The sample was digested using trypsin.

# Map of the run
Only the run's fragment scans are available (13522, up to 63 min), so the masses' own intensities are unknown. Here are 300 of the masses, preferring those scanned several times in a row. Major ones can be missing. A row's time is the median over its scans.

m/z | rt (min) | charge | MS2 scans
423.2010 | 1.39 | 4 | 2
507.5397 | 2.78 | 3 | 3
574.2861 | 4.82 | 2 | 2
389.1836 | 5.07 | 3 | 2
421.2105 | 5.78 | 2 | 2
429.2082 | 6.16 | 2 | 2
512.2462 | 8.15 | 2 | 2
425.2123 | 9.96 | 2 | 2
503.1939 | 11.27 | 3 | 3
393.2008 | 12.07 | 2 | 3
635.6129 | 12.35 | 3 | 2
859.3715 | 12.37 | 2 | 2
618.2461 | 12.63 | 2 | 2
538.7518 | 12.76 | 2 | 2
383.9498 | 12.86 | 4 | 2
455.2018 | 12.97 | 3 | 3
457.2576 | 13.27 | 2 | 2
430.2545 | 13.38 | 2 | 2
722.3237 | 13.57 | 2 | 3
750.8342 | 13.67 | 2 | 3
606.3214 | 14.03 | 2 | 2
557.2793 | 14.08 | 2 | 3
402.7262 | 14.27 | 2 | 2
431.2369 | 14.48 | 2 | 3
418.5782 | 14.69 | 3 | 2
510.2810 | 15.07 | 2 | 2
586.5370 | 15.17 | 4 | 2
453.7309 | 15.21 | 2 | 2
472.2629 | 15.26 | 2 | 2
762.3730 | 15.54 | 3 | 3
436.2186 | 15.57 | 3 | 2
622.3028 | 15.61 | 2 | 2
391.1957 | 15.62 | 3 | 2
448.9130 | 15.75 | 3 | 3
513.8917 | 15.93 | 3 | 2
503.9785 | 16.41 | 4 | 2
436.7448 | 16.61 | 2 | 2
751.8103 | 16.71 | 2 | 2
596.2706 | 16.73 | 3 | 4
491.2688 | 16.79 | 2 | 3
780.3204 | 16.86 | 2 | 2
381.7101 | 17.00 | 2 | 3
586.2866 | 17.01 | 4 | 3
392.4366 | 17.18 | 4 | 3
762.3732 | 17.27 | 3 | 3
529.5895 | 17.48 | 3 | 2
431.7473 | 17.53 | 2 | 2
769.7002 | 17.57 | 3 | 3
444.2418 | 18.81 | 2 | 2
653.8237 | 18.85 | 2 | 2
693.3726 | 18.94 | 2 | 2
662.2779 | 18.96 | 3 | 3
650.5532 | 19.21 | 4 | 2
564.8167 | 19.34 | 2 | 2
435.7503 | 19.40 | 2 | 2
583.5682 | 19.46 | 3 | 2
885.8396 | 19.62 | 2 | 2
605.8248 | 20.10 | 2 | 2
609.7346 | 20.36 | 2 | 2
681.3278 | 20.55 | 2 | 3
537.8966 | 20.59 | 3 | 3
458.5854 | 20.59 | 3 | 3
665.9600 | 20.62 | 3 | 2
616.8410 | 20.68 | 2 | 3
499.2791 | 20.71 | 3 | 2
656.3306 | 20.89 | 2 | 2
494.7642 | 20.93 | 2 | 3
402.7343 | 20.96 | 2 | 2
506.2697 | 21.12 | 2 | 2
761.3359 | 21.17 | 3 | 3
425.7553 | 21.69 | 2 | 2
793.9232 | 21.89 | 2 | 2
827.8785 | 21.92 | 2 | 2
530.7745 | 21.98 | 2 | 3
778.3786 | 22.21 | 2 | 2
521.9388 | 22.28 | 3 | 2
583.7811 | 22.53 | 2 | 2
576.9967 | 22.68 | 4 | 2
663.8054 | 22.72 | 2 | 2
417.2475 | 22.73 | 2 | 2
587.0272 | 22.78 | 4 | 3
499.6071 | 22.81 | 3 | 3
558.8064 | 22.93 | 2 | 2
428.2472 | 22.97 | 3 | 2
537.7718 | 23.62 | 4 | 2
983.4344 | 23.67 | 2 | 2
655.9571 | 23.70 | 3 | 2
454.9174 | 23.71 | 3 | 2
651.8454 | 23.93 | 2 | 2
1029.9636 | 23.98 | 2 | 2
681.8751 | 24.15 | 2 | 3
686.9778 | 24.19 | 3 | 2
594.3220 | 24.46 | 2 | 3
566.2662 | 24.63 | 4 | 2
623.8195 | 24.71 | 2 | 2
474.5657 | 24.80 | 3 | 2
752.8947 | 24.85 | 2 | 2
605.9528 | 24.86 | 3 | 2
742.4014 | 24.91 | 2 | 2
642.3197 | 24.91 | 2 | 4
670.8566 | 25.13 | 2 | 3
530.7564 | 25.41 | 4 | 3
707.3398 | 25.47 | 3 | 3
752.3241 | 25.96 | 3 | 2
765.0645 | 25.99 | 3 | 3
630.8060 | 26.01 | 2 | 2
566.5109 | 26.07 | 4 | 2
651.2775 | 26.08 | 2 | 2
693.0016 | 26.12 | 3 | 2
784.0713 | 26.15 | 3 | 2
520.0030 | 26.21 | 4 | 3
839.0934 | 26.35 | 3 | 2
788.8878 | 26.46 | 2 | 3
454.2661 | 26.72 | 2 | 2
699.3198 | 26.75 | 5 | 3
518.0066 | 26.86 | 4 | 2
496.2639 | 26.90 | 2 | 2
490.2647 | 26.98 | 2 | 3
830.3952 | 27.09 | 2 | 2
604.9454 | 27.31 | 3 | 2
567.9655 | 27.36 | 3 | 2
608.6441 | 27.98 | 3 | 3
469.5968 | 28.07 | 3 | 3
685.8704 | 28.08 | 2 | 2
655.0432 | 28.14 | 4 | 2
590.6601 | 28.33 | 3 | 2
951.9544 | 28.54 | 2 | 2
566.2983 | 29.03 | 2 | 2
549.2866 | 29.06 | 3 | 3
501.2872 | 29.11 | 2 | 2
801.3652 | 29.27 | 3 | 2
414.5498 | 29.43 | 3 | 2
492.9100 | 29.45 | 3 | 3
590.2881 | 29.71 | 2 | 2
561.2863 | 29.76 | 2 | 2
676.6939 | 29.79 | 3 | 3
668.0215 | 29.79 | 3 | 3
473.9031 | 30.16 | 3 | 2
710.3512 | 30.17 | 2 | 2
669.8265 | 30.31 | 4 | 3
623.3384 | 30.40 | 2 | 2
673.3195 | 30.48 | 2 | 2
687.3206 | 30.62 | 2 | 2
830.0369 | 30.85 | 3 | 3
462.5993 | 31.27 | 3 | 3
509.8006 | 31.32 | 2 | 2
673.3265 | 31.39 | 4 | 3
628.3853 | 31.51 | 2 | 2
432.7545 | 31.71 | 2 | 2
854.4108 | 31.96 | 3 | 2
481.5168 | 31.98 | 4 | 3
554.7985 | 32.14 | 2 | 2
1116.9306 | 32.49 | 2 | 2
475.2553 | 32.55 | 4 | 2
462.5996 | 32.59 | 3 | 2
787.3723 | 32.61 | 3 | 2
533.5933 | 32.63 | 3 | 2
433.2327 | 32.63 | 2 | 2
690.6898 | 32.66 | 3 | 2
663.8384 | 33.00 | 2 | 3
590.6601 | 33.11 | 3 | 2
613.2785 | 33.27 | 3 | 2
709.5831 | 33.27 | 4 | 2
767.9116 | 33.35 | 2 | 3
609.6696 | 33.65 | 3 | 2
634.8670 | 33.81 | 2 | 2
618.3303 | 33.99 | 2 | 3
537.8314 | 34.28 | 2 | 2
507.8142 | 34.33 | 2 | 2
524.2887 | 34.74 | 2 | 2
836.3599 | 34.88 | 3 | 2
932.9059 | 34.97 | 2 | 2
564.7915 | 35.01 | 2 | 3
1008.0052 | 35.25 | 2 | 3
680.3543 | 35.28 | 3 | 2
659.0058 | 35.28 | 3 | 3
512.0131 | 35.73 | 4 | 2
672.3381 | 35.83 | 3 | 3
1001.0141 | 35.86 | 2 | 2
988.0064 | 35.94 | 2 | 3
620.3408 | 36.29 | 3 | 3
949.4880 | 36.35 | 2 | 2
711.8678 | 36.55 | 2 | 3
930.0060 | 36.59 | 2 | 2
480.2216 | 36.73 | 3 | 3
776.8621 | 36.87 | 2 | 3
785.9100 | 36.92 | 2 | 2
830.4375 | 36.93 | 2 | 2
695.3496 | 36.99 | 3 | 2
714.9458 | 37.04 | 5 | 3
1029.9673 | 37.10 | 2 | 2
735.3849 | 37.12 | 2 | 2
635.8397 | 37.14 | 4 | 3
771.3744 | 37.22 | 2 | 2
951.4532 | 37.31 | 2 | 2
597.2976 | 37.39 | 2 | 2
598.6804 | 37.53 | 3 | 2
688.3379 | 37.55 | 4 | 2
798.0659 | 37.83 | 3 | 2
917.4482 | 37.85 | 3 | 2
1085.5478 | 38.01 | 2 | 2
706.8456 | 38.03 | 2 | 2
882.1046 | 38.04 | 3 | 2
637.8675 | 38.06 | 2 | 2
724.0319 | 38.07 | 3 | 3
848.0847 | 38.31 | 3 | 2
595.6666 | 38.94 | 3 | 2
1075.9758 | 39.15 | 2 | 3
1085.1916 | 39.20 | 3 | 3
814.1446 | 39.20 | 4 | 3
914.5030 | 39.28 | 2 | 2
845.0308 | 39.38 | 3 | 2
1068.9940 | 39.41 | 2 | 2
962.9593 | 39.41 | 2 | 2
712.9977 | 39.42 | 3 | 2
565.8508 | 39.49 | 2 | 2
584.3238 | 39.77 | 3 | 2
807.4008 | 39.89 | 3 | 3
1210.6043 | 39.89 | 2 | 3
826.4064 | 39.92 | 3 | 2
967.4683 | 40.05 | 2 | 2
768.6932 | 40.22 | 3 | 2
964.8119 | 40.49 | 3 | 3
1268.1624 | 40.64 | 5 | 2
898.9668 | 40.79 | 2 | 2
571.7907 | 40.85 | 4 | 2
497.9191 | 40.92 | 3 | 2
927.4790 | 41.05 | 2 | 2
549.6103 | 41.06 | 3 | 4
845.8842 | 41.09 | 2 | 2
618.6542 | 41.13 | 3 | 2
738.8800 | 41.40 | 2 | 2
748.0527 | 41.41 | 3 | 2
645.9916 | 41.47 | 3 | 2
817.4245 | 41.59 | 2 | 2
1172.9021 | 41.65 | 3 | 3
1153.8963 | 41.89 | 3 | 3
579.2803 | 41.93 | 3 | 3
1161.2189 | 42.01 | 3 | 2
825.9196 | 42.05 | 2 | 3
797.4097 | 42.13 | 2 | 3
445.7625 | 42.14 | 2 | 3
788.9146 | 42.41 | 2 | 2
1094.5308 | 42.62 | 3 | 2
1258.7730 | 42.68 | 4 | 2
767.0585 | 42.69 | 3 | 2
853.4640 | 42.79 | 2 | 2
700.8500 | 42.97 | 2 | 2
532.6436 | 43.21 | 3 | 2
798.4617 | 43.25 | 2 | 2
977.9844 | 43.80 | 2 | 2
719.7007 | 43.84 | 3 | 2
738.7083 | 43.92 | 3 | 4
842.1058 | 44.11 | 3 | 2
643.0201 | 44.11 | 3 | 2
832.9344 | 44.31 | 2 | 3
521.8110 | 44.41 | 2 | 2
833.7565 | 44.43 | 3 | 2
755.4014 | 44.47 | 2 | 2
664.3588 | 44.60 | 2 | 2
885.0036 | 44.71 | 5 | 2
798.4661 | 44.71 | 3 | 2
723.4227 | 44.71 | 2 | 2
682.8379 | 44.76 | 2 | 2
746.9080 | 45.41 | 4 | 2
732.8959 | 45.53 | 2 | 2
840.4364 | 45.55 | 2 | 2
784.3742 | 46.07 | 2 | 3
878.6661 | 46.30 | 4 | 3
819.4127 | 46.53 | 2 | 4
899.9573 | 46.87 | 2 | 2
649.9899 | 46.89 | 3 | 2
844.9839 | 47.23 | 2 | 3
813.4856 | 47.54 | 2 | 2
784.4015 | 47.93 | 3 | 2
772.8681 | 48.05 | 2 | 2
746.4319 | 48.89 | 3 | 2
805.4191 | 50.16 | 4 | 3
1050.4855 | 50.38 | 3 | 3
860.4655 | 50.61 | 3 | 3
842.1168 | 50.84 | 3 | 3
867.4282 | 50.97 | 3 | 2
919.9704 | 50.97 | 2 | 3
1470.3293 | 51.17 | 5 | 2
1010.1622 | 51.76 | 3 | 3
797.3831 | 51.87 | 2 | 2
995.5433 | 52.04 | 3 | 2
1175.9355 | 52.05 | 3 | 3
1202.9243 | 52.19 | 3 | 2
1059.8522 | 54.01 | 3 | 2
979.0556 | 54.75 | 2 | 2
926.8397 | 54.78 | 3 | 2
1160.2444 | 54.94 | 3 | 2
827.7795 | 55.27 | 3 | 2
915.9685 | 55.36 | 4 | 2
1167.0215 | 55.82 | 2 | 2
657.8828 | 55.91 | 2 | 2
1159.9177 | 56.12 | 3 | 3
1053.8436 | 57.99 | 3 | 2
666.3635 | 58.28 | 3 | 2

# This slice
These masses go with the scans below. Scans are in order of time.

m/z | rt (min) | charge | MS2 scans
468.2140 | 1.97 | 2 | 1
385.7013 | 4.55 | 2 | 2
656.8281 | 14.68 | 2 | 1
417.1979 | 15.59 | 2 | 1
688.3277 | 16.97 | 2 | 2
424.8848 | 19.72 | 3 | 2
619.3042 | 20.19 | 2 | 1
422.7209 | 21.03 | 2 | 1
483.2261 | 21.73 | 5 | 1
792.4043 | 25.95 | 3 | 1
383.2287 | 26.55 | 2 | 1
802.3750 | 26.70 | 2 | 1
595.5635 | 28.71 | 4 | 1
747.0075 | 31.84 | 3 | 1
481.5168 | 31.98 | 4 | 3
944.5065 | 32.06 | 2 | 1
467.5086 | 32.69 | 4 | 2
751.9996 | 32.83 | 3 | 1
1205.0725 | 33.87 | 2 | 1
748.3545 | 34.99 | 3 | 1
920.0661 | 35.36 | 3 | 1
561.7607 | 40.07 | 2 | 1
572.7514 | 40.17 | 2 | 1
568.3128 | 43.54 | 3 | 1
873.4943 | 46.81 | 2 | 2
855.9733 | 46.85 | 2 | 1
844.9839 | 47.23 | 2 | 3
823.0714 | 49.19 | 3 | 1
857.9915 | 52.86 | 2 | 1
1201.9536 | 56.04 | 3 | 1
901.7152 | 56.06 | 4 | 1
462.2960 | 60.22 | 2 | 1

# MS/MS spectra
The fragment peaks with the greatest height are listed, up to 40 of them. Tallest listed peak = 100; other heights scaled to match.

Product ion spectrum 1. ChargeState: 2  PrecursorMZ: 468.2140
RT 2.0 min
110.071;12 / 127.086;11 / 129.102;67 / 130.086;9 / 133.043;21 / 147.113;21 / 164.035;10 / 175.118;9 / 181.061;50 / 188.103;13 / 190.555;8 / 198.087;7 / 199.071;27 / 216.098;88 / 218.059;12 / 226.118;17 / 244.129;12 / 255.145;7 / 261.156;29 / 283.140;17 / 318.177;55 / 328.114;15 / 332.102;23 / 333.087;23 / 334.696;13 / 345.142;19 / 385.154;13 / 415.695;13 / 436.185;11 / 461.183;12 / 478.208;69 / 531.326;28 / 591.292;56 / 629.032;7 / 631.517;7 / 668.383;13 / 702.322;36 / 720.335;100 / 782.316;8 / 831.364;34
Putative IDs:
#1 SQELC[Carbamidomethyl]GNK, 90%
Fragment ions: 147.113 = y1 | 261.156 = y2 | 318.177 = y3 | 478.208 = y4 | 591.292 = y5 | 720.335 = y6 | 216.098 = b2 | 345.142 = b3 | 129.102 = y1-H2O | 130.086 = y1-NH3 | 244.129 = y2-NH3 | 461.183 = y4-NH3 | 702.322 = y6-H2O | 831.364 = y7-NH3 | 415.695 = y7-H2O²⁺ | 198.087 = b2-H2O | 199.071 = b2-NH3 | 328.114 = b3-NH3 | 188.103 = a2 | 218.059 = int C[Carbamidomethyl]G | 332.102 = int C[Carbamidomethyl]GN | 133.043 = Imm-C(cam)

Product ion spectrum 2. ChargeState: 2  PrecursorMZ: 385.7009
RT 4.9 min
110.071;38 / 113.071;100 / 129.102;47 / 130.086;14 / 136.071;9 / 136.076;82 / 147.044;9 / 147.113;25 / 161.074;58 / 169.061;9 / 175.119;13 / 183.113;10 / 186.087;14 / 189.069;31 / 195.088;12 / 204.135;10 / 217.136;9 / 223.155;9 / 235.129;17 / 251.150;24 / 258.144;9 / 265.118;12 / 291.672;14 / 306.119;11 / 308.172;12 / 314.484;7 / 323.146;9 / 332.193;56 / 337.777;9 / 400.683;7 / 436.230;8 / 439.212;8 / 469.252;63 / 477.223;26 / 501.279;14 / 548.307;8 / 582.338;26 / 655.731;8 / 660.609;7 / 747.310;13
Putative IDs:
#1 GMLHGQK, 95%
Fragment ions: 147.113 = y1 | 332.193 = y3 | 469.252 = y4 | 235.129 = y4²⁺ | 582.338 = y5 | 291.672 = y5²⁺ | 189.069 = b2 | 439.212 = b4 | 129.102 = y1-H2O | 130.086 = y1-NH3 | 258.144 = y2-NH3 | 161.074 = a2 | 186.087 = int GQ | 195.088 = int HG | 223.155 = int LH-CO | 251.150 = int LH | 308.172 = int LHG | 323.146 = int HGQ | 436.230 = int LHGQ | 110.071 = Imm-H

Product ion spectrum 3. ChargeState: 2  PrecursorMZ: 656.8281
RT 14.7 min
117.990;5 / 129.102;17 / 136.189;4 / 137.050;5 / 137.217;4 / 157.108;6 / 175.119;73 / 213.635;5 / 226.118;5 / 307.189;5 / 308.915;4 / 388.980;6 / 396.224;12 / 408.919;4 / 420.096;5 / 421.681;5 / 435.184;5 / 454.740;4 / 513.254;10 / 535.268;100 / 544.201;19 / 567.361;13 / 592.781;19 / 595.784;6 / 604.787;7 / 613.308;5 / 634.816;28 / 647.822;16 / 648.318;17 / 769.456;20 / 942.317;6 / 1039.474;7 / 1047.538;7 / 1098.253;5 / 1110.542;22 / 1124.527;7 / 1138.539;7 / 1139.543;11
Putative IDs:
#1 KDYDTTPPVVR, carrying a sodium ion in place of a proton (+21.982 Da) at an undetermined site, 90%
Fragment ions: 175.119 = y1 | 567.361 = y5 | 769.456 = y7 | 1047.538 = y9 | 592.781 = y10²⁺ | 544.201 = b4 | 1039.474 = b9 | 1138.539 = b10 | 157.108 = y1-H2O | 1110.542 = a10 | 647.822 = precursor-H2O²⁺ | 648.318 = precursor-NH3²⁺

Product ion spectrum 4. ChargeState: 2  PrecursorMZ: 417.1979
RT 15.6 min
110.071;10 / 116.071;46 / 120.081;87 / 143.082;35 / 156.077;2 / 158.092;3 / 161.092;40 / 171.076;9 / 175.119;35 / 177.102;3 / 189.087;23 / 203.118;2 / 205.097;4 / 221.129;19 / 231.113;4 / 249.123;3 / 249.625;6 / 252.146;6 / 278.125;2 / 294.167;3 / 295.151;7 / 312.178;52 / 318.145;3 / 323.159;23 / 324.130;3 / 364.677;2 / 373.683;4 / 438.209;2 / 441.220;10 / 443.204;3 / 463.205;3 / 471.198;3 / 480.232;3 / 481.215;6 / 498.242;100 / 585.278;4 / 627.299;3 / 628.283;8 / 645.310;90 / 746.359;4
Putative IDs:
#1 STFGEHR, 99%
Fragment ions: 175.119 = y1 | 312.178 = y2 | 441.220 = y3 | 498.242 = y4 | 249.625 = y4²⁺ | 645.310 = y5 | 323.159 = y5²⁺ | 746.359 = y6 | 373.683 = y6²⁺ | 189.087 = b2 | 158.092 = y1-NH3 | 294.167 = y2-H2O | 295.151 = y2-NH3 | 480.232 = y4-H2O | 481.215 = y4-NH3 | 627.299 = y5-H2O | 628.283 = y5-NH3 | 364.677 = y6-H2O²⁺ | 171.076 = b2-H2O | 318.145 = b3-H2O | 161.092 = a2 | 177.102 = int FG-CO | 205.097 = int FG | 221.129 = int TF-CO | 231.113 = int TF-H2O | 249.123 = int TF | 324.130 = int GEH | 471.198 = int FGEH | 110.071 = Imm-H | 120.081 = Imm-F

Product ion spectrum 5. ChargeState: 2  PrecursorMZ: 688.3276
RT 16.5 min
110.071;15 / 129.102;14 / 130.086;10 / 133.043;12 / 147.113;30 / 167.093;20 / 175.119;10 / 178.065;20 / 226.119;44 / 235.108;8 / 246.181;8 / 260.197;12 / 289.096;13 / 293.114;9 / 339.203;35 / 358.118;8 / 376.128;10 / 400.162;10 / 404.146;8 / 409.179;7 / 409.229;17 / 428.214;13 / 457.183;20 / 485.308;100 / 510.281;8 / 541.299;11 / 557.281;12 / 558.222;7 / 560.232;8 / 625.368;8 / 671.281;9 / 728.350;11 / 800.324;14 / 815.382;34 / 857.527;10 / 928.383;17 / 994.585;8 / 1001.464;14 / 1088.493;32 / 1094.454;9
Putative IDs:
#1 DFH[Carbamidomethyl]VDEQTTVK, 60%
#2 DFHVD[Carbamidomethyl]EQTTVK, 10%
Fragment ions, taking the likeliest candidate: 147.113 = y1 | 246.181 = y2 | 557.281 = y9²⁺ | 457.183 = b3 | 671.281 = b5 | 800.324 = b6 | 928.383 = b7 | 129.102 = y1-H2O | 130.086 = y1-NH3 | 235.108 = a2 | 110.071 = Imm-H

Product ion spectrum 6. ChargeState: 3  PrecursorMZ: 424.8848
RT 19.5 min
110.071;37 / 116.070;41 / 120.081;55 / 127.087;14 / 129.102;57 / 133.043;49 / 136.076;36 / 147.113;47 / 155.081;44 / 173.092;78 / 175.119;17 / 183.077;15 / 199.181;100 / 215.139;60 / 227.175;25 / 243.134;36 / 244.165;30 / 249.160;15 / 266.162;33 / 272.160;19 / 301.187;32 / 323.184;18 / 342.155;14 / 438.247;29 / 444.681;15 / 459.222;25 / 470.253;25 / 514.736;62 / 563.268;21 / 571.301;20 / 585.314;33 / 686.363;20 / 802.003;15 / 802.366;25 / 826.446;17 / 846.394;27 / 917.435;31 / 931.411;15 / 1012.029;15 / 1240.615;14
Putative IDs:
#1 LLEAC[Carbamidomethyl]TFH[Carbamidomethyl]KP, 50%
#2 LLEAC[Carbamidomethyl]TFHK[Carbamidomethyl]P, 25%
Fragment ions, taking the likeliest candidate: 116.070 = y1 | 244.165 = y2 | 438.247 = y3 | 585.314 = y4 | 686.363 = y5 | 846.394 = y6 | 917.435 = y7 | 459.222 = y7²⁺ | 227.175 = b2 | 514.736 = y8-H2O²⁺ | 199.181 = a2 | 215.139 = int LE-CO | 243.134 = int LE | 323.184 = int H[Carbamidomethyl]K | 342.155 = int FH[Carbamidomethyl] | 470.253 = int FH[Carbamidomethyl]K | 571.301 = int TFH[Carbamidomethyl]K | 110.071 = Imm-H | 120.081 = Imm-F | 133.043 = Imm-C(cam)

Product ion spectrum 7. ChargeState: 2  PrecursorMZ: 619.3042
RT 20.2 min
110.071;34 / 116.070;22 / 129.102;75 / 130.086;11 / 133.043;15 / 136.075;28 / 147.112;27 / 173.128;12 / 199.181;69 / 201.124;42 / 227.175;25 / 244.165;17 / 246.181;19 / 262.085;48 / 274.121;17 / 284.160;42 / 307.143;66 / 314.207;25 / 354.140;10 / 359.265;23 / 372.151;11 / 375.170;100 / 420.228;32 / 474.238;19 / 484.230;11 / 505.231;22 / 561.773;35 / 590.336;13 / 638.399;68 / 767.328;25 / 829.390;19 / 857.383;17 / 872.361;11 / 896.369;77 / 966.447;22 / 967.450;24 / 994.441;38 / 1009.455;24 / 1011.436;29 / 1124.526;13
Putative IDs:
#1 LLEAC[Carbamidomethyl]TFHKP, carrying a sodium ion in place of a proton (+21.982 Da) at an undetermined site, 90%
Fragment ions: 116.070 = y1 | 244.165 = y2 | 1011.436 = y8 | 1124.526 = y9 | 227.175 = b2 | 857.383 = b7 | 994.441 = b8 | 561.773 = b9²⁺ | 199.181 = a2 | 829.390 = a7 | 966.447 = a8 | 110.071 = Imm-H | 133.043 = Imm-C(cam) | 967.450 = a8 13C

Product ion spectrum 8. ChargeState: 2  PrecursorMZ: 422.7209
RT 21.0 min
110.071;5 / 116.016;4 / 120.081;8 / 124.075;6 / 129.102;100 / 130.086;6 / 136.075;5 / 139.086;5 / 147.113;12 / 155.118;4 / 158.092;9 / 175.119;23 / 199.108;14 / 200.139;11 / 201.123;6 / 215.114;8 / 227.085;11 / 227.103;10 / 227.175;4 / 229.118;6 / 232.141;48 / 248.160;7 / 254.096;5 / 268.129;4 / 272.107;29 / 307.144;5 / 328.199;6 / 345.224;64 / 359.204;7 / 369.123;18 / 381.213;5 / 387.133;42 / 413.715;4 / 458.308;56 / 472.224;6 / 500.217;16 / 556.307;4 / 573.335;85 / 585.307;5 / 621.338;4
Putative IDs:
#1 C[Pyro-carbamidomethyl]KDLLGR, 75%
Fragment ions: 175.119 = y1 | 232.141 = y2 | 345.224 = y3 | 458.308 = y4 | 573.335 = y5 | 272.107 = b2 | 387.133 = b3 | 500.217 = b4 | 158.092 = y1-NH3 | 215.114 = y2-NH3 | 328.199 = y3-NH3 | 556.307 = y5-NH3 | 254.096 = b2-H2O | 369.123 = b3-H2O | 116.016 = a1 | 472.224 = a4 | 413.715 = precursor-H2O²⁺ | 201.123 = int DL-CO | 227.175 = int LL | 229.118 = int DL

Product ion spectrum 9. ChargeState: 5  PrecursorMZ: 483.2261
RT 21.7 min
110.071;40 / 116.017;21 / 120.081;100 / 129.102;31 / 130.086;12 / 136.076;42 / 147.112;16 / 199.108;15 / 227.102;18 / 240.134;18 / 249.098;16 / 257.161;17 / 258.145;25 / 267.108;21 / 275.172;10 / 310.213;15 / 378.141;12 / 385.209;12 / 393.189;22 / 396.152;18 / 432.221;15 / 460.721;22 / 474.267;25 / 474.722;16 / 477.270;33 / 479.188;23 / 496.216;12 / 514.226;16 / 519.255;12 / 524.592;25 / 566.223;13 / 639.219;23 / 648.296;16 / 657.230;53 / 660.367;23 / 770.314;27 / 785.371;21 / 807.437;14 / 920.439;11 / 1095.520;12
Putative IDs:
#1 EHETC[Carbamidomethyl]LAPELHHGNYFTTQK, 90%
Fragment ions: 147.112 = y1 | 275.172 = y2 | 477.270 = y4 | 1095.520 = y9 | 524.592 = y13³⁺ | 267.108 = b2 | 396.152 = b3 | 657.230 = b5 | 770.314 = b6 | 129.102 = y1-H2O | 130.086 = y1-NH3 | 257.161 = y2-H2O | 258.145 = y2-NH3 | 249.098 = b2-H2O | 378.141 = b3-H2O | 479.188 = b4-H2O | 639.219 = b5-H2O | 199.108 = int PE-CO | 227.102 = int PE | 110.071 = Imm-H | 120.081 = Imm-F | 136.076 = Imm-Y

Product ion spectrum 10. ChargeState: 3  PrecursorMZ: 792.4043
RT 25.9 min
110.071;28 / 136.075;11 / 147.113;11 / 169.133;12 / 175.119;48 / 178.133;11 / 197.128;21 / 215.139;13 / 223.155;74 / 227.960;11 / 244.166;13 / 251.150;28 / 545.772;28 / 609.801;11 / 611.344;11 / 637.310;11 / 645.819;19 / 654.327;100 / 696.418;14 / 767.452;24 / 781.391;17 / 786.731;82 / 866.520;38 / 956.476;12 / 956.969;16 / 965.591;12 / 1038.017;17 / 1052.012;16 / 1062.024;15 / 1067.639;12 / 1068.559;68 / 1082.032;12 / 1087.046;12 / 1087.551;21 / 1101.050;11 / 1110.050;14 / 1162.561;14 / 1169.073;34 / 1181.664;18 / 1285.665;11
Putative IDs:
#1 RGHLFLQTDQPVYNPGQQVR and a sodium ion in place of a proton (+21.982 Da), position not fixed by the fragments, 40%
Fragment ions: 175.119 = y1 | 1285.665 = y11 | 956.476 = y16²⁺ | 1110.050 = y19²⁺ | 611.344 = b5 | 545.772 = b9²⁺ | 609.801 = b10²⁺ | 1101.050 = b19²⁺ | 781.391 = y7-NH3 | 786.731 = precursor-NH3³⁺ | 110.071 = Imm-H | 136.075 = Imm-Y | 956.969 = y16²⁺ 13C

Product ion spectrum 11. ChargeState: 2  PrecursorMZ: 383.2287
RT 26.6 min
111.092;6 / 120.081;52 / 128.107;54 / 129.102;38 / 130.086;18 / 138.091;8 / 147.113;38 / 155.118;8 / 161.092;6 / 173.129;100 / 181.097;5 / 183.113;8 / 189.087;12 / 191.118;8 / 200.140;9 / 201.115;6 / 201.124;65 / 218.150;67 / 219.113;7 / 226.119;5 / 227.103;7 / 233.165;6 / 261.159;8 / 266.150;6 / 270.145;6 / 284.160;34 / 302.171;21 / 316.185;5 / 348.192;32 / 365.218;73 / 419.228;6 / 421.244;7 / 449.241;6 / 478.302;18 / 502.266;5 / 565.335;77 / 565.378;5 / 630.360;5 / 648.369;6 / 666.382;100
Putative IDs:
#1 VTSLFAK, 99%
Fragment ions: 147.113 = y1 | 218.150 = y2 | 365.218 = y3 | 478.302 = y4 | 565.335 = y5 | 666.382 = y6 | 201.124 = b2 | 129.102 = y1-H2O | 130.086 = y1-NH3 | 200.140 = y2-H2O | 348.192 = y3-NH3 | 648.369 = y6-H2O | 183.113 = b2-H2O | 270.145 = b3-H2O | 173.129 = a2 | 161.092 = int TS-CO | 189.087 = int TS | 191.118 = int FA-CO | 219.113 = int FA | 233.165 = int LF-CO | 261.159 = int LF | 284.160 = int TSL-H2O | 302.171 = int TSL | 419.228 = int SLFA | 449.241 = int TSLF | 120.081 = Imm-F

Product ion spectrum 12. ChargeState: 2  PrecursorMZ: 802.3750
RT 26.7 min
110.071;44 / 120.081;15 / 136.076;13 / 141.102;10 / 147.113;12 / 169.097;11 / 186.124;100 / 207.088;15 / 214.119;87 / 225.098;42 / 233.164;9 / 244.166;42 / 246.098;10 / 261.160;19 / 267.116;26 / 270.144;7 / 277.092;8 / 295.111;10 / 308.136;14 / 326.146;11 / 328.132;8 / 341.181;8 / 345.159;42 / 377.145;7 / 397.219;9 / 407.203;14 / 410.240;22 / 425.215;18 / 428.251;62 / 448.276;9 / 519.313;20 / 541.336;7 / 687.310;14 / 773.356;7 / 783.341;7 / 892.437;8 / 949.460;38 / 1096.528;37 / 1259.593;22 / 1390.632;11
Putative IDs:
#1 NVMYFGGNSDASTIK, 99%
Fragment ions: 147.113 = y1 | 448.276 = y4 | 519.313 = y5 | 892.437 = y9 | 949.460 = y10 | 1096.528 = y11 | 1259.593 = y12 | 1390.632 = y13 | 214.119 = b2 | 345.159 = b3 | 687.310 = y13-NH3²⁺ | 328.132 = b3-NH3 | 186.124 = a2 | 267.116 = int MY-CO | 295.111 = int MY | 120.081 = Imm-F | 136.076 = Imm-Y

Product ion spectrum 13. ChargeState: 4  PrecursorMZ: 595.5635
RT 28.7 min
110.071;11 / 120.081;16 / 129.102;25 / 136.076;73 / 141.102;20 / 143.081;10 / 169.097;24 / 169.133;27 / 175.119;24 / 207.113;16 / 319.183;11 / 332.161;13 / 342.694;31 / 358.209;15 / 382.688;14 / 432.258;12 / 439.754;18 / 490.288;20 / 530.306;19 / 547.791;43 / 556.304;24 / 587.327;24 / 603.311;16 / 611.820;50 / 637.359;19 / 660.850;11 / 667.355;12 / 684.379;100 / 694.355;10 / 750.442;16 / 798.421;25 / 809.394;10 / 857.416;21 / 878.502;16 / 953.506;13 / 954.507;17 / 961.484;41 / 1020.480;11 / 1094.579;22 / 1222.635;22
Putative IDs:
#1 [Delta:H(2)C(2)]-RGHLFLQTDQPVYNPGQQVR, 70%
Fragment ions: 175.119 = y1 | 530.306 = y4 | 587.327 = y5 | 684.379 = y6 | 342.694 = y6²⁺ | 798.421 = y7 | 961.484 = y8 | 490.288 = b4 | 637.359 = b5 | 319.183 = b5²⁺ | 750.442 = b6 | 878.502 = b7 | 439.754 = b7²⁺ | 1094.579 = b9 | 547.791 = b9²⁺ | 1222.635 = b10 | 611.820 = b10²⁺ | 667.355 = y6-NH3 | 603.311 = b10-NH3²⁺ | 110.071 = Imm-H | 120.081 = Imm-F | 136.076 = Imm-Y

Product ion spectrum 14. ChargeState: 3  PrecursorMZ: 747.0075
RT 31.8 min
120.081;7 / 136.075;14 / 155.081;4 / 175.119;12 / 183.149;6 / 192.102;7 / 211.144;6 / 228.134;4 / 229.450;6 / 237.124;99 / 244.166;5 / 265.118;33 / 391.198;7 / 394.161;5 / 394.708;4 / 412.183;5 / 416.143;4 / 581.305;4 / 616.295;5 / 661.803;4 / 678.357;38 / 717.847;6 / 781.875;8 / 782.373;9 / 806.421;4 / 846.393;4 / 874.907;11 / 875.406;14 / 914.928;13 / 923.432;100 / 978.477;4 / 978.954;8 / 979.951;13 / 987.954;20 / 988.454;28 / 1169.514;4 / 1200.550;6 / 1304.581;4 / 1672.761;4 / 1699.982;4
Putative IDs: not identified

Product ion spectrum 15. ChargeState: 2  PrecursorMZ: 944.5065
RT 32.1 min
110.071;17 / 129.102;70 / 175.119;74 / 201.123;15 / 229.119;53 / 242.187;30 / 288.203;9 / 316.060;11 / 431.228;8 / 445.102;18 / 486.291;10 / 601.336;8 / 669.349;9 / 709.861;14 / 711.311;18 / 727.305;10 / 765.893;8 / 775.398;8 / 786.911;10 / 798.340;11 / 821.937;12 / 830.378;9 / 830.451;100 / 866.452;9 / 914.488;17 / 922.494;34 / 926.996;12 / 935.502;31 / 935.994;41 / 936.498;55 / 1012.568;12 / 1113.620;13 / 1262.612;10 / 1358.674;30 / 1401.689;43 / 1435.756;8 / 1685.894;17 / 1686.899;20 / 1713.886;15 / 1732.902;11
Putative IDs:
#1 VELKPGETLNVNFHLR, carrying a sodium ion in place of a proton (+21.982 Da) at an undetermined site, 40%
Fragment ions: 175.119 = y1 | 288.203 = y2 | 1012.568 = y8 | 1113.620 = y9 | 709.861 = y12²⁺ | 830.451 = y14²⁺ | 229.119 = b2 | 775.398 = b7 | 1713.886 = b15 | 669.349 = y5-NH3 | 1401.689 = y12-NH3 | 821.937 = y14-NH3²⁺ | 201.123 = a2 | 1685.894 = a15 | 935.502 = precursor-H2O²⁺ | 935.994 = precursor-NH3²⁺ | 242.187 = int LK | 110.071 = Imm-H | 936.498 = precursor-NH3²⁺ 13C | 1686.899 = a15 13C

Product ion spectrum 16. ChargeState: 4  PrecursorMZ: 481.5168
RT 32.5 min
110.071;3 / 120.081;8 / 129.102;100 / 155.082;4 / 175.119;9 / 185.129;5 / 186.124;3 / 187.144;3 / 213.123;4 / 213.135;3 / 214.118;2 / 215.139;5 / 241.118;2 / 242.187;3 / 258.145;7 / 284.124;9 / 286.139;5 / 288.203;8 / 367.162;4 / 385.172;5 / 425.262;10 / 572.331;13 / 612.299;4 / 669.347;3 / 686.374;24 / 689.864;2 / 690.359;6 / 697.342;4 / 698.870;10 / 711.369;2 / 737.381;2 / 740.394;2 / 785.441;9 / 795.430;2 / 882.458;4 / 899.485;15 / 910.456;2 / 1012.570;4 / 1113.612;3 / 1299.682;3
Putative IDs:
#1 [Carbamidomethyl]-VELKPGETLNVNFHLR, 60%
#2 VE[Carbamidomethyl]LKPGETLNVNFHLR, 10%
Fragment ions, taking the likeliest candidate: 175.119 = y1 | 288.203 = y2 | 425.262 = y3 | 213.135 = y3²⁺ | 572.331 = y4 | 686.374 = y5 | 785.441 = y6 | 899.485 = y7 | 1012.570 = y8 | 1113.612 = y9 | 1299.682 = y11 | 698.870 = y12²⁺ | 286.139 = b2 | 669.347 = y5-NH3 | 882.458 = y7-NH3 | 689.864 = y12-H2O²⁺ | 690.359 = y12-NH3²⁺ | 129.102 = a1 | 258.145 = a2 | 155.082 = int PG | 186.124 = int NV-CO | 187.144 = int TL-CO | 214.118 = int NV | 215.139 = int TL | 242.187 = int LK | 284.124 = int PGE | 385.172 = int PGET | 612.299 = int PGETLN | 110.071 = Imm-H | 120.081 = Imm-F

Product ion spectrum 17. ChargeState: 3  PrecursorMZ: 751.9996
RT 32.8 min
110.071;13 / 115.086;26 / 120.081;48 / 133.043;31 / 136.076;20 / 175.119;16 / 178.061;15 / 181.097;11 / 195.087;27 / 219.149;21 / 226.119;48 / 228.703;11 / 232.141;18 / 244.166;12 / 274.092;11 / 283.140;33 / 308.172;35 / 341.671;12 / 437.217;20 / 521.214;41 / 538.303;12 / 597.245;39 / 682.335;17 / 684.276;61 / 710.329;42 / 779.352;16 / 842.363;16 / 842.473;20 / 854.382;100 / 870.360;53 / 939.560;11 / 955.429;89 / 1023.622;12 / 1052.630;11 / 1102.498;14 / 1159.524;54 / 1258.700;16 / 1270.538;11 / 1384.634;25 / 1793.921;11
Putative IDs:
#1 GHLEC[Carbamidomethyl]LC[Carbamidomethyl]PQGFTGLYC[Carbamidomethyl]EGR, 99%
Fragment ions: 175.119 = y1 | 232.141 = y2 | 181.097 = y3²⁺ | 521.214 = y4 | 684.276 = y5 | 854.382 = y7 | 955.429 = y8 | 1102.498 = y9 | 1159.524 = y10 | 1384.634 = y12 | 195.087 = b2 | 308.172 = b3 | 437.217 = b4 | 597.245 = b5 | 710.329 = b6 | 870.360 = b7 | 779.352 = y6-H2O | 682.335 = a6 | 842.363 = a7 | 226.119 = int PQ | 283.140 = int PQG | 110.071 = Imm-H | 120.081 = Imm-F | 133.043 = Imm-C(cam) | 136.076 = Imm-Y

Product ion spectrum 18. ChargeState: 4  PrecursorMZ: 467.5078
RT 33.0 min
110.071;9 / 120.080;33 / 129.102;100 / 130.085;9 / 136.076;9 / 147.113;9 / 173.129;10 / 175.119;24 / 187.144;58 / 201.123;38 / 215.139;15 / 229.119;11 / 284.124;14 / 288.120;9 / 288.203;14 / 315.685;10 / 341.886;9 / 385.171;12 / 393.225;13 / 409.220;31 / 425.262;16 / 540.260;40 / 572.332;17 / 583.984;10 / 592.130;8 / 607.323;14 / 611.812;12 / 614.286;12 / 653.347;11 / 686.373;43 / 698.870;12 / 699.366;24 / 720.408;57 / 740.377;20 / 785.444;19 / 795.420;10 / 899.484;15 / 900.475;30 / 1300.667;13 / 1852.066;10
Putative IDs:
#1 VELKPGETLN[Deamidated]VNFHLR, 90%
Fragment ions: 175.119 = y1 | 288.203 = y2 | 425.262 = y3 | 572.332 = y4 | 686.373 = y5 | 785.444 = y6 | 393.225 = y6²⁺ | 900.475 = y7 | 1300.667 = y11 | 699.366 = y12²⁺ | 229.119 = b2 | 201.123 = a2 | 284.124 = int PGE | 288.120 = int GET | 385.171 = int PGET | 110.071 = Imm-H | 120.080 = Imm-F

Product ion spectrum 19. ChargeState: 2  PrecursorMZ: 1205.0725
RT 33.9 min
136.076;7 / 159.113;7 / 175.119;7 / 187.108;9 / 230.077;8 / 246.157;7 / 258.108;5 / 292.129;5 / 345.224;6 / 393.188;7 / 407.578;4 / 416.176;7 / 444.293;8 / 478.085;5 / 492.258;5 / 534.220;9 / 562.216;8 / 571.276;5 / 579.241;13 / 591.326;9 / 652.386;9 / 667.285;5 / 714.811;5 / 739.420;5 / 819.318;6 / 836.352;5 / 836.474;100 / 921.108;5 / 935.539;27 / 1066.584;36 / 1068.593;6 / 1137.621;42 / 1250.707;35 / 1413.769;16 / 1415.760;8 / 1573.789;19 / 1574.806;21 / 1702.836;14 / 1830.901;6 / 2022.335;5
Putative IDs:
#1 SVDNYQEC[Carbamidomethyl]YLAMVPSHAVVAR, 99%
Fragment ions: 175.119 = y1 | 246.157 = y2 | 345.224 = y3 | 444.293 = y4 | 652.386 = y6 | 739.420 = y7 | 836.474 = y8 | 935.539 = y9 | 1066.584 = y10 | 1137.621 = y11 | 1250.707 = y12 | 1413.769 = y13 | 1573.789 = y14 | 1702.836 = y15 | 1830.901 = y16 | 187.108 = b2 | 416.176 = b4 | 579.241 = b5 | 562.216 = b5-NH3 | 819.318 = b7-NH3 | 159.113 = a2 | 230.077 = int DN | 258.108 = int QE | 292.129 = int YQ | 393.188 = int PSHA | 492.258 = int PSHAV | 591.326 = int PSHAVV | 136.076 = Imm-Y

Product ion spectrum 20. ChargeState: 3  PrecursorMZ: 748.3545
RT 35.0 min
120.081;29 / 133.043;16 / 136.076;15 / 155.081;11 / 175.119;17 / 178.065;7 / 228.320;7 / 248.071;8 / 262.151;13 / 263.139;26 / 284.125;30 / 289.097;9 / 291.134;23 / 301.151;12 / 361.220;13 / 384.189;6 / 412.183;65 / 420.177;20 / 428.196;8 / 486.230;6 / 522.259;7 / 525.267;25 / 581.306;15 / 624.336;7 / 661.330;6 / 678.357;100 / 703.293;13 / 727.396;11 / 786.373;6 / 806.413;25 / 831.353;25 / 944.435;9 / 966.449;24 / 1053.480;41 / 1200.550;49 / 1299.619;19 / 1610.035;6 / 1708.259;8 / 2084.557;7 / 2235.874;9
Putative IDs:
#1 [Delta:H(2)C(2)]-TYEPGEQIVFSC[Carbamidomethyl]QPGYVSR, 75%
Fragment ions: 175.119 = y1 | 262.151 = y2 | 361.220 = y3 | 581.306 = y5 | 678.357 = y6 | 806.413 = y7 | 966.449 = y8 | 1053.480 = y9 | 1200.550 = y10 | 1299.619 = y11 | 291.134 = b2 | 420.177 = b3 | 703.293 = b6 | 831.353 = b7 | 944.435 = b8 | 661.330 = y6-NH3 | 263.139 = a2 | 155.081 = int PG | 248.071 = int SC[Carbamidomethyl] | 284.125 = int EPG | 289.097 = int C[Carbamidomethyl]Q | 412.183 = int PGEQ | 525.267 = int PGEQI | 624.336 = int PGEQIV | 120.081 = Imm-F | 133.043 = Imm-C(cam) | 136.076 = Imm-Y

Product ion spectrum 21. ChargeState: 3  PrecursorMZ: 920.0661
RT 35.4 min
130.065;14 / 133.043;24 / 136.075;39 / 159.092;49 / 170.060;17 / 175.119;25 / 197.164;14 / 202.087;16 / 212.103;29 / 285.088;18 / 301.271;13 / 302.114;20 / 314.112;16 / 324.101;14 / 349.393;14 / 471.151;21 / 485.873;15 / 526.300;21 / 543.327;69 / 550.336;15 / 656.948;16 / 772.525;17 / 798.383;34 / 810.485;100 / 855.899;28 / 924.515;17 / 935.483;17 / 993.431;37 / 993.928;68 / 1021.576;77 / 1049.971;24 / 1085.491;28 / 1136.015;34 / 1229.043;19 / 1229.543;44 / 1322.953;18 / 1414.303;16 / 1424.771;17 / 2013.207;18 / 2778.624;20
Putative IDs:
#1 WDGETAIC[Carbamidomethyl]DDGATYC[Carbamidomethyl]PNPGIPLGTR with a sodium ion in place of a proton (+21.982 Da); the site is not settled, 40%
Fragment ions: 175.119 = y1 | 543.327 = y5 | 810.485 = y8 | 1021.576 = y10 | 855.899 = y16²⁺ | 993.431 = y18²⁺ | 1049.971 = y19²⁺ | 1085.491 = y20²⁺ | 1136.015 = y21²⁺ | 1229.043 = y23²⁺ | 302.114 = b2 | 526.300 = y5-NH3 | 212.103 = int PN | 324.101 = int YC[Carbamidomethyl] | 133.043 = Imm-C(cam) | 136.075 = Imm-Y | 159.092 = Imm-W | 993.928 = y18²⁺ 13C | 1229.543 = y23²⁺ 13C

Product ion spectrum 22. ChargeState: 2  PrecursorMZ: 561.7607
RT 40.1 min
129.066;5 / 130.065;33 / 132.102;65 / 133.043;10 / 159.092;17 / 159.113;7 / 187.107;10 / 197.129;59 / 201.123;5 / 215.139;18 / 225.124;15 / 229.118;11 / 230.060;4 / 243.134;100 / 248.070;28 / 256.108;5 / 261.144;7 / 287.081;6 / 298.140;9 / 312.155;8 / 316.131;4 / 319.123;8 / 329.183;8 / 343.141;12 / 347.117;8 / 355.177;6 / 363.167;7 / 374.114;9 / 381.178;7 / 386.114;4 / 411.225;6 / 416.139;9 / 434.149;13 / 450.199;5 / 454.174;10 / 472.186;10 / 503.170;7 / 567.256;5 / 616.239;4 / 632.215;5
Putative IDs:
#1 EISC[Carbamidomethyl]WSVEL, 90%
Fragment ions: 132.102 = y1 | 261.144 = y2 | 243.134 = b2 | 225.124 = b2-H2O | 312.155 = b3-H2O | 472.186 = b4-H2O | 215.139 = a2 | 159.113 = int SV-CO | 187.107 = int SV | 201.123 = int IS | 229.118 = int VE | 230.060 = int SC[Carbamidomethyl]-H2O | 248.070 = int SC[Carbamidomethyl] | 319.123 = int C[Carbamidomethyl]W-CO | 347.117 = int C[Carbamidomethyl]W | 416.139 = int SC[Carbamidomethyl]W-H2O | 434.149 = int SC[Carbamidomethyl]W | 133.043 = Imm-C(cam) | 159.092 = Imm-W

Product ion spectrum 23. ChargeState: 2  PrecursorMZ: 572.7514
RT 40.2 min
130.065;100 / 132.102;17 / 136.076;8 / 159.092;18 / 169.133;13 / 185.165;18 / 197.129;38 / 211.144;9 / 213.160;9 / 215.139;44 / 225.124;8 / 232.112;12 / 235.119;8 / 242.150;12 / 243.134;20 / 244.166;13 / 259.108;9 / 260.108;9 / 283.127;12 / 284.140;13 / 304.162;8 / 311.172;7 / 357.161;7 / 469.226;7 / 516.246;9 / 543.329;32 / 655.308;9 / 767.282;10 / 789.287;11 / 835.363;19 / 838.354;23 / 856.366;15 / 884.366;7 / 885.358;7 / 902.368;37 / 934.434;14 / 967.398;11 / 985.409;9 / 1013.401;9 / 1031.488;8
Relative to scan 22, this peptide measures about 21.98 Da heavier. Recurring here: scan 22's b2 and y1. Shifted by that mass: that scan's y2 to 283.127.
Putative IDs:
#1 EISC[Carbamidomethyl]WSVEL and a sodium ion in place of a proton (+21.982 Da), position not fixed by the fragments, 90%
Fragment ions: 132.102 = y1 | 283.127 = y2 | 469.226 = y4 | 655.308 = y5 | 902.368 = y7 | 243.134 = b2 | 1013.401 = b8 | 884.366 = y7-H2O | 225.124 = b2-H2O | 215.139 = a2 | 985.409 = a8 | 159.092 = Imm-W

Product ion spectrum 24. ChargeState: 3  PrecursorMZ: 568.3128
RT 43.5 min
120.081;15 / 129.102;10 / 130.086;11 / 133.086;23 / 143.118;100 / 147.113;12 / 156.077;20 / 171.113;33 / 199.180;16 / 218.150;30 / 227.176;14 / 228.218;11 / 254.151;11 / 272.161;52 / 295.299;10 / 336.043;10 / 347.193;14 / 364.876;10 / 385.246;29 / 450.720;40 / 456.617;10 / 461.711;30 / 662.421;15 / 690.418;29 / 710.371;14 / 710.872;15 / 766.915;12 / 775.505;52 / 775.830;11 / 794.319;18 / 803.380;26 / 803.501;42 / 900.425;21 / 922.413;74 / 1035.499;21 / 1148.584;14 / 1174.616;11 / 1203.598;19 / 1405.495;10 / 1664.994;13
Putative IDs: not identified

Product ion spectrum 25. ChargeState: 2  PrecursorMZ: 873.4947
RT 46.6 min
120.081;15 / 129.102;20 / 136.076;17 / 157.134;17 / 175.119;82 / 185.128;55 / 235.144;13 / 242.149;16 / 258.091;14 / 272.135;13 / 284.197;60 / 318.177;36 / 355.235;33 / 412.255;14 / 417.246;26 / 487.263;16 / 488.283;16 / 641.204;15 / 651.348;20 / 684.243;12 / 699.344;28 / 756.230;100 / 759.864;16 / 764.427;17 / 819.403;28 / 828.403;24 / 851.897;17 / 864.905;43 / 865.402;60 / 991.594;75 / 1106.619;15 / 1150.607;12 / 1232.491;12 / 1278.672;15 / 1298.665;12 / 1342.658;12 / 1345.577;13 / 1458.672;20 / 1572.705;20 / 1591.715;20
Putative IDs: unidentified

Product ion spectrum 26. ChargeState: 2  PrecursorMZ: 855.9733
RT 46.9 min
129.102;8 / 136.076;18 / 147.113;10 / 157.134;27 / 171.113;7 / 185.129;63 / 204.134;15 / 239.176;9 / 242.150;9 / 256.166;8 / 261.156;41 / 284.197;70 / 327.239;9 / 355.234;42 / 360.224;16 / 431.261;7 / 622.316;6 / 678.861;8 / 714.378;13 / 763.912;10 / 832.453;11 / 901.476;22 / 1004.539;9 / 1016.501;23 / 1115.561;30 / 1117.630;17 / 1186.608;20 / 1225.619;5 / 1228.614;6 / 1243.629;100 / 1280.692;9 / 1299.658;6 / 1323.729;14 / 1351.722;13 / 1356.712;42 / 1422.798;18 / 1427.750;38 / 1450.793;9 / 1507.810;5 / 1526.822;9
Putative IDs:
#1 ALVALGAVDTALYAVGGK with a sodium ion in place of a proton (+21.982 Da); the site is not settled, 90%
Fragment ions: 147.113 = y1 | 204.134 = y2 | 261.156 = y3 | 360.224 = y4 | 431.261 = y5 | 1016.501 = y10 | 1115.561 = y11 | 1186.608 = y12 | 1243.629 = y13 | 622.316 = y13²⁺ | 1356.712 = y14 | 678.861 = y14²⁺ | 1427.750 = y15 | 714.378 = y15²⁺ | 1526.822 = y16 | 763.912 = y16²⁺ | 185.129 = b2 | 284.197 = b3 | 355.234 = b4 | 832.453 = b9 | 1004.539 = b11 | 1117.630 = b12 | 1280.692 = b13 | 1351.722 = b14 | 1450.793 = b15 | 1507.810 = b16 | 129.102 = y1-H2O | 1225.619 = y13-H2O | 157.134 = a2 | 327.239 = a4 | 1323.729 = a14 | 1422.798 = a15 | 171.113 = int VA | 242.150 = int ALG | 136.076 = Imm-Y

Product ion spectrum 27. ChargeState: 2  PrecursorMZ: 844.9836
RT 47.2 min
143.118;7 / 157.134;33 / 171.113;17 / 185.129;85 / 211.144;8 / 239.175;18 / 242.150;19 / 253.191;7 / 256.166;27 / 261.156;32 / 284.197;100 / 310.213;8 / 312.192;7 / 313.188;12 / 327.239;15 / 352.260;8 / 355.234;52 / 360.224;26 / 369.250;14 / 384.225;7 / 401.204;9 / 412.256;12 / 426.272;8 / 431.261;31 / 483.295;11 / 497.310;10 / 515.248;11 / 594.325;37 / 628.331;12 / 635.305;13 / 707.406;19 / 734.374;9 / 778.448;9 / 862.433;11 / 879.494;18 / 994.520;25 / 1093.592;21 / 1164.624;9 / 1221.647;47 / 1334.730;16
Relative to scan 26, the neutral mass is about 21.98 Da lighter. The peaks in common include scan 26's b2, b3, b4, y3, y4 and y5. Shifted by that mass: that scan's y10 to 994.520, y11 to 1093.592, y12 to 1164.624, y13 to 1221.647, y14 to 1334.730.
Putative IDs:
#1 ALVALGAVDTALYAVGGK, 99%
Fragment ions: 261.156 = y3 | 360.224 = y4 | 431.261 = y5 | 594.325 = y6 | 707.406 = y7 | 778.448 = y8 | 879.494 = y9 | 994.520 = y10 | 1093.592 = y11 | 1164.624 = y12 | 1221.647 = y13 | 1334.730 = y14 | 185.129 = b2 | 284.197 = b3 | 355.234 = b4 | 157.134 = a2 | 327.239 = a4 | 143.118 = int VA-CO | 171.113 = int VA | 242.150 = int ALG | 313.188 = int ALGA | 401.204 = int DTAL

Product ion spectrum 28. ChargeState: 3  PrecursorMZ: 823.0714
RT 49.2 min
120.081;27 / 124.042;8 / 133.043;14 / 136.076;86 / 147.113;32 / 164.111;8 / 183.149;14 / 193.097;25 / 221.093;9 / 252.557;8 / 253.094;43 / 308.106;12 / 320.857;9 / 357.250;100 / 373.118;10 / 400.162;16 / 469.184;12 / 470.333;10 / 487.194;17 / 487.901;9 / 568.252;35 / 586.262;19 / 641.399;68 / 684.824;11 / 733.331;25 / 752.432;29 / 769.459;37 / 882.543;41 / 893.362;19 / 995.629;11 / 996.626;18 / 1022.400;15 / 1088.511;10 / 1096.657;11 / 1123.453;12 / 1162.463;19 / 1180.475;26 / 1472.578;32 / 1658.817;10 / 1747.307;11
Putative IDs:
#1 DHFSVFC[Carbamidomethyl]ETGYELLQGNLPLK, 99%
Fragment ions: 147.113 = y1 | 357.250 = y3 | 470.333 = y4 | 641.399 = y6 | 769.459 = y7 | 882.543 = y8 | 995.629 = y9 | 253.094 = b2 | 400.162 = b3 | 487.194 = b4 | 586.262 = b5 | 733.331 = b6 | 893.362 = b7 | 1022.400 = b8 | 1123.453 = b9 | 1180.475 = b10 | 1472.578 = b12 | 752.432 = y7-NH3 | 469.184 = b4-H2O | 568.252 = b5-H2O | 1162.463 = b10-H2O | 193.097 = int GY-CO | 221.093 = int GY | 308.106 = int FC[Carbamidomethyl] | 120.081 = Imm-F | 133.043 = Imm-C(cam) | 136.076 = Imm-Y

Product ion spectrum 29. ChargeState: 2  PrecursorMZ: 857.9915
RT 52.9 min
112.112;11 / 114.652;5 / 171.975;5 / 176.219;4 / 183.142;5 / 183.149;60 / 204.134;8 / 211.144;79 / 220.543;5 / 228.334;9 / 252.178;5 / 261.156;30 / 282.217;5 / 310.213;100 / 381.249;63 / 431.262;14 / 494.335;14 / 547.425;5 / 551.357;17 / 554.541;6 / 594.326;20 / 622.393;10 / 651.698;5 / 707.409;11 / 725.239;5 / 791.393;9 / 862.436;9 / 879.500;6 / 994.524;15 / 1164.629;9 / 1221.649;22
Against scan 27, the neutral mass is about 26.02 Da heavier. Shared peaks include that scan's y3, y5, y6, y7, y9, y10, y12 and y13. Moved by the same mass: that scan's b2 to 211.144, b3 to 310.213, b4 to 381.249.
Putative IDs:
#1 [Delta:H(2)C(2)]-ALVALGAVDTALYAVGGK, 90%
Fragment ions: 204.134 = y2 | 261.156 = y3 | 431.262 = y5 | 594.326 = y6 | 707.409 = y7 | 879.500 = y9 | 994.524 = y10 | 1164.629 = y12 | 1221.649 = y13 | 211.144 = b2 | 310.213 = b3 | 381.249 = b4 | 494.335 = b5 | 551.357 = b6 | 622.393 = b7 | 183.149 = a2 | 282.217 = a3

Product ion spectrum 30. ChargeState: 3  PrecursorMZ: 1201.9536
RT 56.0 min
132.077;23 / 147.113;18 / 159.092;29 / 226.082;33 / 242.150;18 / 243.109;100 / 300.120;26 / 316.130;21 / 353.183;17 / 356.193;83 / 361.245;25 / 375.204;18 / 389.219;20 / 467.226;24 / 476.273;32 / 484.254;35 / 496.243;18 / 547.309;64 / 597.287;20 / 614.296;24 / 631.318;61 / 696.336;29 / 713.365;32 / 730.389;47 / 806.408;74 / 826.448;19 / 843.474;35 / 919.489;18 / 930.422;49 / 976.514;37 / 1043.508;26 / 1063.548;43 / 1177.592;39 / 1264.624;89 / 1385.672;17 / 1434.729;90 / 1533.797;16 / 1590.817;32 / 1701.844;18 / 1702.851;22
Putative IDs:
#1 NQLQFVLPDSLTTWEIQGVGISNSGIC[Carbamidomethyl]VADTLK, 99%
Fragment ions: 147.113 = y1 | 361.245 = y3 | 476.273 = y4 | 547.309 = y5 | 806.408 = y7 | 919.489 = y8 | 976.514 = y9 | 1063.548 = y10 | 1177.592 = y11 | 1264.624 = y12 | 1434.729 = y14 | 1533.797 = y15 | 1590.817 = y16 | 243.109 = b2 | 356.193 = b3 | 484.254 = b4 | 631.318 = b5 | 730.389 = b6 | 843.474 = b7 | 1701.844 = y17-NH3 | 226.082 = b2-NH3 | 467.226 = b4-NH3 | 614.296 = b5-NH3 | 713.365 = b6-NH3 | 826.448 = b7-NH3 | 242.150 = int QL | 300.120 = int PDS | 316.130 = int WE | 375.204 = int QFV | 389.219 = int LQF | 159.092 = Imm-W | 1702.851 = y17-NH3 13C

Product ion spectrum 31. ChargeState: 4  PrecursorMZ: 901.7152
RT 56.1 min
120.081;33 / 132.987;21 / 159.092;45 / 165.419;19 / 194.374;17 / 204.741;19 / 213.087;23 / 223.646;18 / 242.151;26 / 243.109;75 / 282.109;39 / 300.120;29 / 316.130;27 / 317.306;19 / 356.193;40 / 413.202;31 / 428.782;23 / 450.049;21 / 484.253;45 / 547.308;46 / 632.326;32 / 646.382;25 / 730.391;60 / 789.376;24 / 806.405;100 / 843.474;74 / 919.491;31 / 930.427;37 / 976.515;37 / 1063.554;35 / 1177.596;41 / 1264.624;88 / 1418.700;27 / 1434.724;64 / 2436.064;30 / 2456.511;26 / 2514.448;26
The same neutral mass as scan 30, at another charge and at about the same time. Recurring here: that scan's y5, y7, y8, y9, y10, y11, y12 and y14.
Putative IDs:
#1 NQLQFVLPDSLTTWEIQGVGISNSGIC[Carbamidomethyl]VADTLK, 90%
Fragment ions: 547.308 = y5 | 646.382 = y6 | 806.405 = y7 | 919.491 = y8 | 976.515 = y9 | 1063.554 = y10 | 1177.596 = y11 | 1264.624 = y12 | 1434.724 = y14 | 243.109 = b2 | 356.193 = b3 | 484.253 = b4 | 730.391 = b6 | 843.474 = b7 | 789.376 = y7-NH3 | 213.087 = int PD | 242.151 = int QL | 282.109 = int PDS-H2O | 300.120 = int PDS | 316.130 = int WE | 413.202 = int LPDS | 120.081 = Imm-F | 159.092 = Imm-W

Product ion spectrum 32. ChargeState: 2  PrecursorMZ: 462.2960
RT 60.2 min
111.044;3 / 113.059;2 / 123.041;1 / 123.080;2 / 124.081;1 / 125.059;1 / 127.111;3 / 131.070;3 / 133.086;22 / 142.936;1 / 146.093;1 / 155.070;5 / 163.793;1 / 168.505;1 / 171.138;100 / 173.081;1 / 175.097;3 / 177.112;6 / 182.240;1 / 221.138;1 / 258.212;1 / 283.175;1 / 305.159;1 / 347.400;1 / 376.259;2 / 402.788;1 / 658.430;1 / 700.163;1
Putative IDs: unidentified

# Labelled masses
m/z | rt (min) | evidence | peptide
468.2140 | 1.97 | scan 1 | SQELC[Carbamidomethyl]GNK
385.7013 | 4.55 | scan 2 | GMLHGQK
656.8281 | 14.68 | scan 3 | KDYDTTPPVVR, carrying a sodium ion in place of a proton (+21.982 Da) at an undetermined site
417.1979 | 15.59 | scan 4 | STFGEHR
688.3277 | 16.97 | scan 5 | DFH[Carbamidomethyl]VDEQTTVK (uncertain)
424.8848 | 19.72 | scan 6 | LLEAC[Carbamidomethyl]TFH[Carbamidomethyl]KP (uncertain)
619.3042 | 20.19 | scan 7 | LLEAC[Carbamidomethyl]TFHKP with a sodium ion in place of a proton (+21.982 Da); the site is not settled
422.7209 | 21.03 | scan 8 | C[Pyro-carbamidomethyl]KDLLGR (uncertain)
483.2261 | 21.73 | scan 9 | EHETC[Carbamidomethyl]LAPELHHGNYFTTQK
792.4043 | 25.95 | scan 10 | RGHLFLQTDQPVYNPGQQVR with a sodium ion in place of a proton (+21.982 Da) (unlocalised) (only a guess)
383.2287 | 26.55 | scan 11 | VTSLFAK
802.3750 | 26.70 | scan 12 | NVMYFGGNSDASTIK
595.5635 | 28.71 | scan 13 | [Delta:H(2)C(2)]-RGHLFLQTDQPVYNPGQQVR (uncertain)
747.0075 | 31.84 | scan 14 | unknown
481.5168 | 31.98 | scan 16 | [Carbamidomethyl]-VELKPGETLNVNFHLR (uncertain)
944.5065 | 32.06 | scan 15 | VELKPGETLNVNFHLR with a sodium ion in place of a proton (+21.982 Da); the site is not settled (only a guess)
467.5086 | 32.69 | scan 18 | VELKPGETLN[Deamidated]VNFHLR
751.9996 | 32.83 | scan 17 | GHLEC[Carbamidomethyl]LC[Carbamidomethyl]PQGFTGLYC[Carbamidomethyl]EGR
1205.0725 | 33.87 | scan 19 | SVDNYQEC[Carbamidomethyl]YLAMVPSHAVVAR
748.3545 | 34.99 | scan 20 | [Delta:H(2)C(2)]-TYEPGEQIVFSC[Carbamidomethyl]QPGYVSR (uncertain)
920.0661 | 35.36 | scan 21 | WDGETAIC[Carbamidomethyl]DDGATYC[Carbamidomethyl]PNPGIPLGTR + a sodium ion in place of a proton (+21.982 Da) (site open) (only a guess)
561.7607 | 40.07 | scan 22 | EISC[Carbamidomethyl]WSVEL
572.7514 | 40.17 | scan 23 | EISC[Carbamidomethyl]WSVEL with a sodium ion in place of a proton (+21.982 Da); the site is not settled
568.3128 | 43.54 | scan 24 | unknown
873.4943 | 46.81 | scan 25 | unknown
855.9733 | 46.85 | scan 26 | ALVALGAVDTALYAVGGK and a sodium ion in place of a proton (+21.982 Da), position not fixed by the fragments
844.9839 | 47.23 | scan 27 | ALVALGAVDTALYAVGGK
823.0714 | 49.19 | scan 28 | DHFSVFC[Carbamidomethyl]ETGYELLQGNLPLK
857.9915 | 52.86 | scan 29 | [Delta:H(2)C(2)]-ALVALGAVDTALYAVGGK
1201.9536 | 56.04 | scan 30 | NQLQFVLPDSLTTWEIQGVGISNSGIC[Carbamidomethyl]VADTLK
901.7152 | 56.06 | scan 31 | NQLQFVLPDSLTTWEIQGVGISNSGIC[Carbamidomethyl]VADTLK
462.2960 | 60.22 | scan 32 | unknown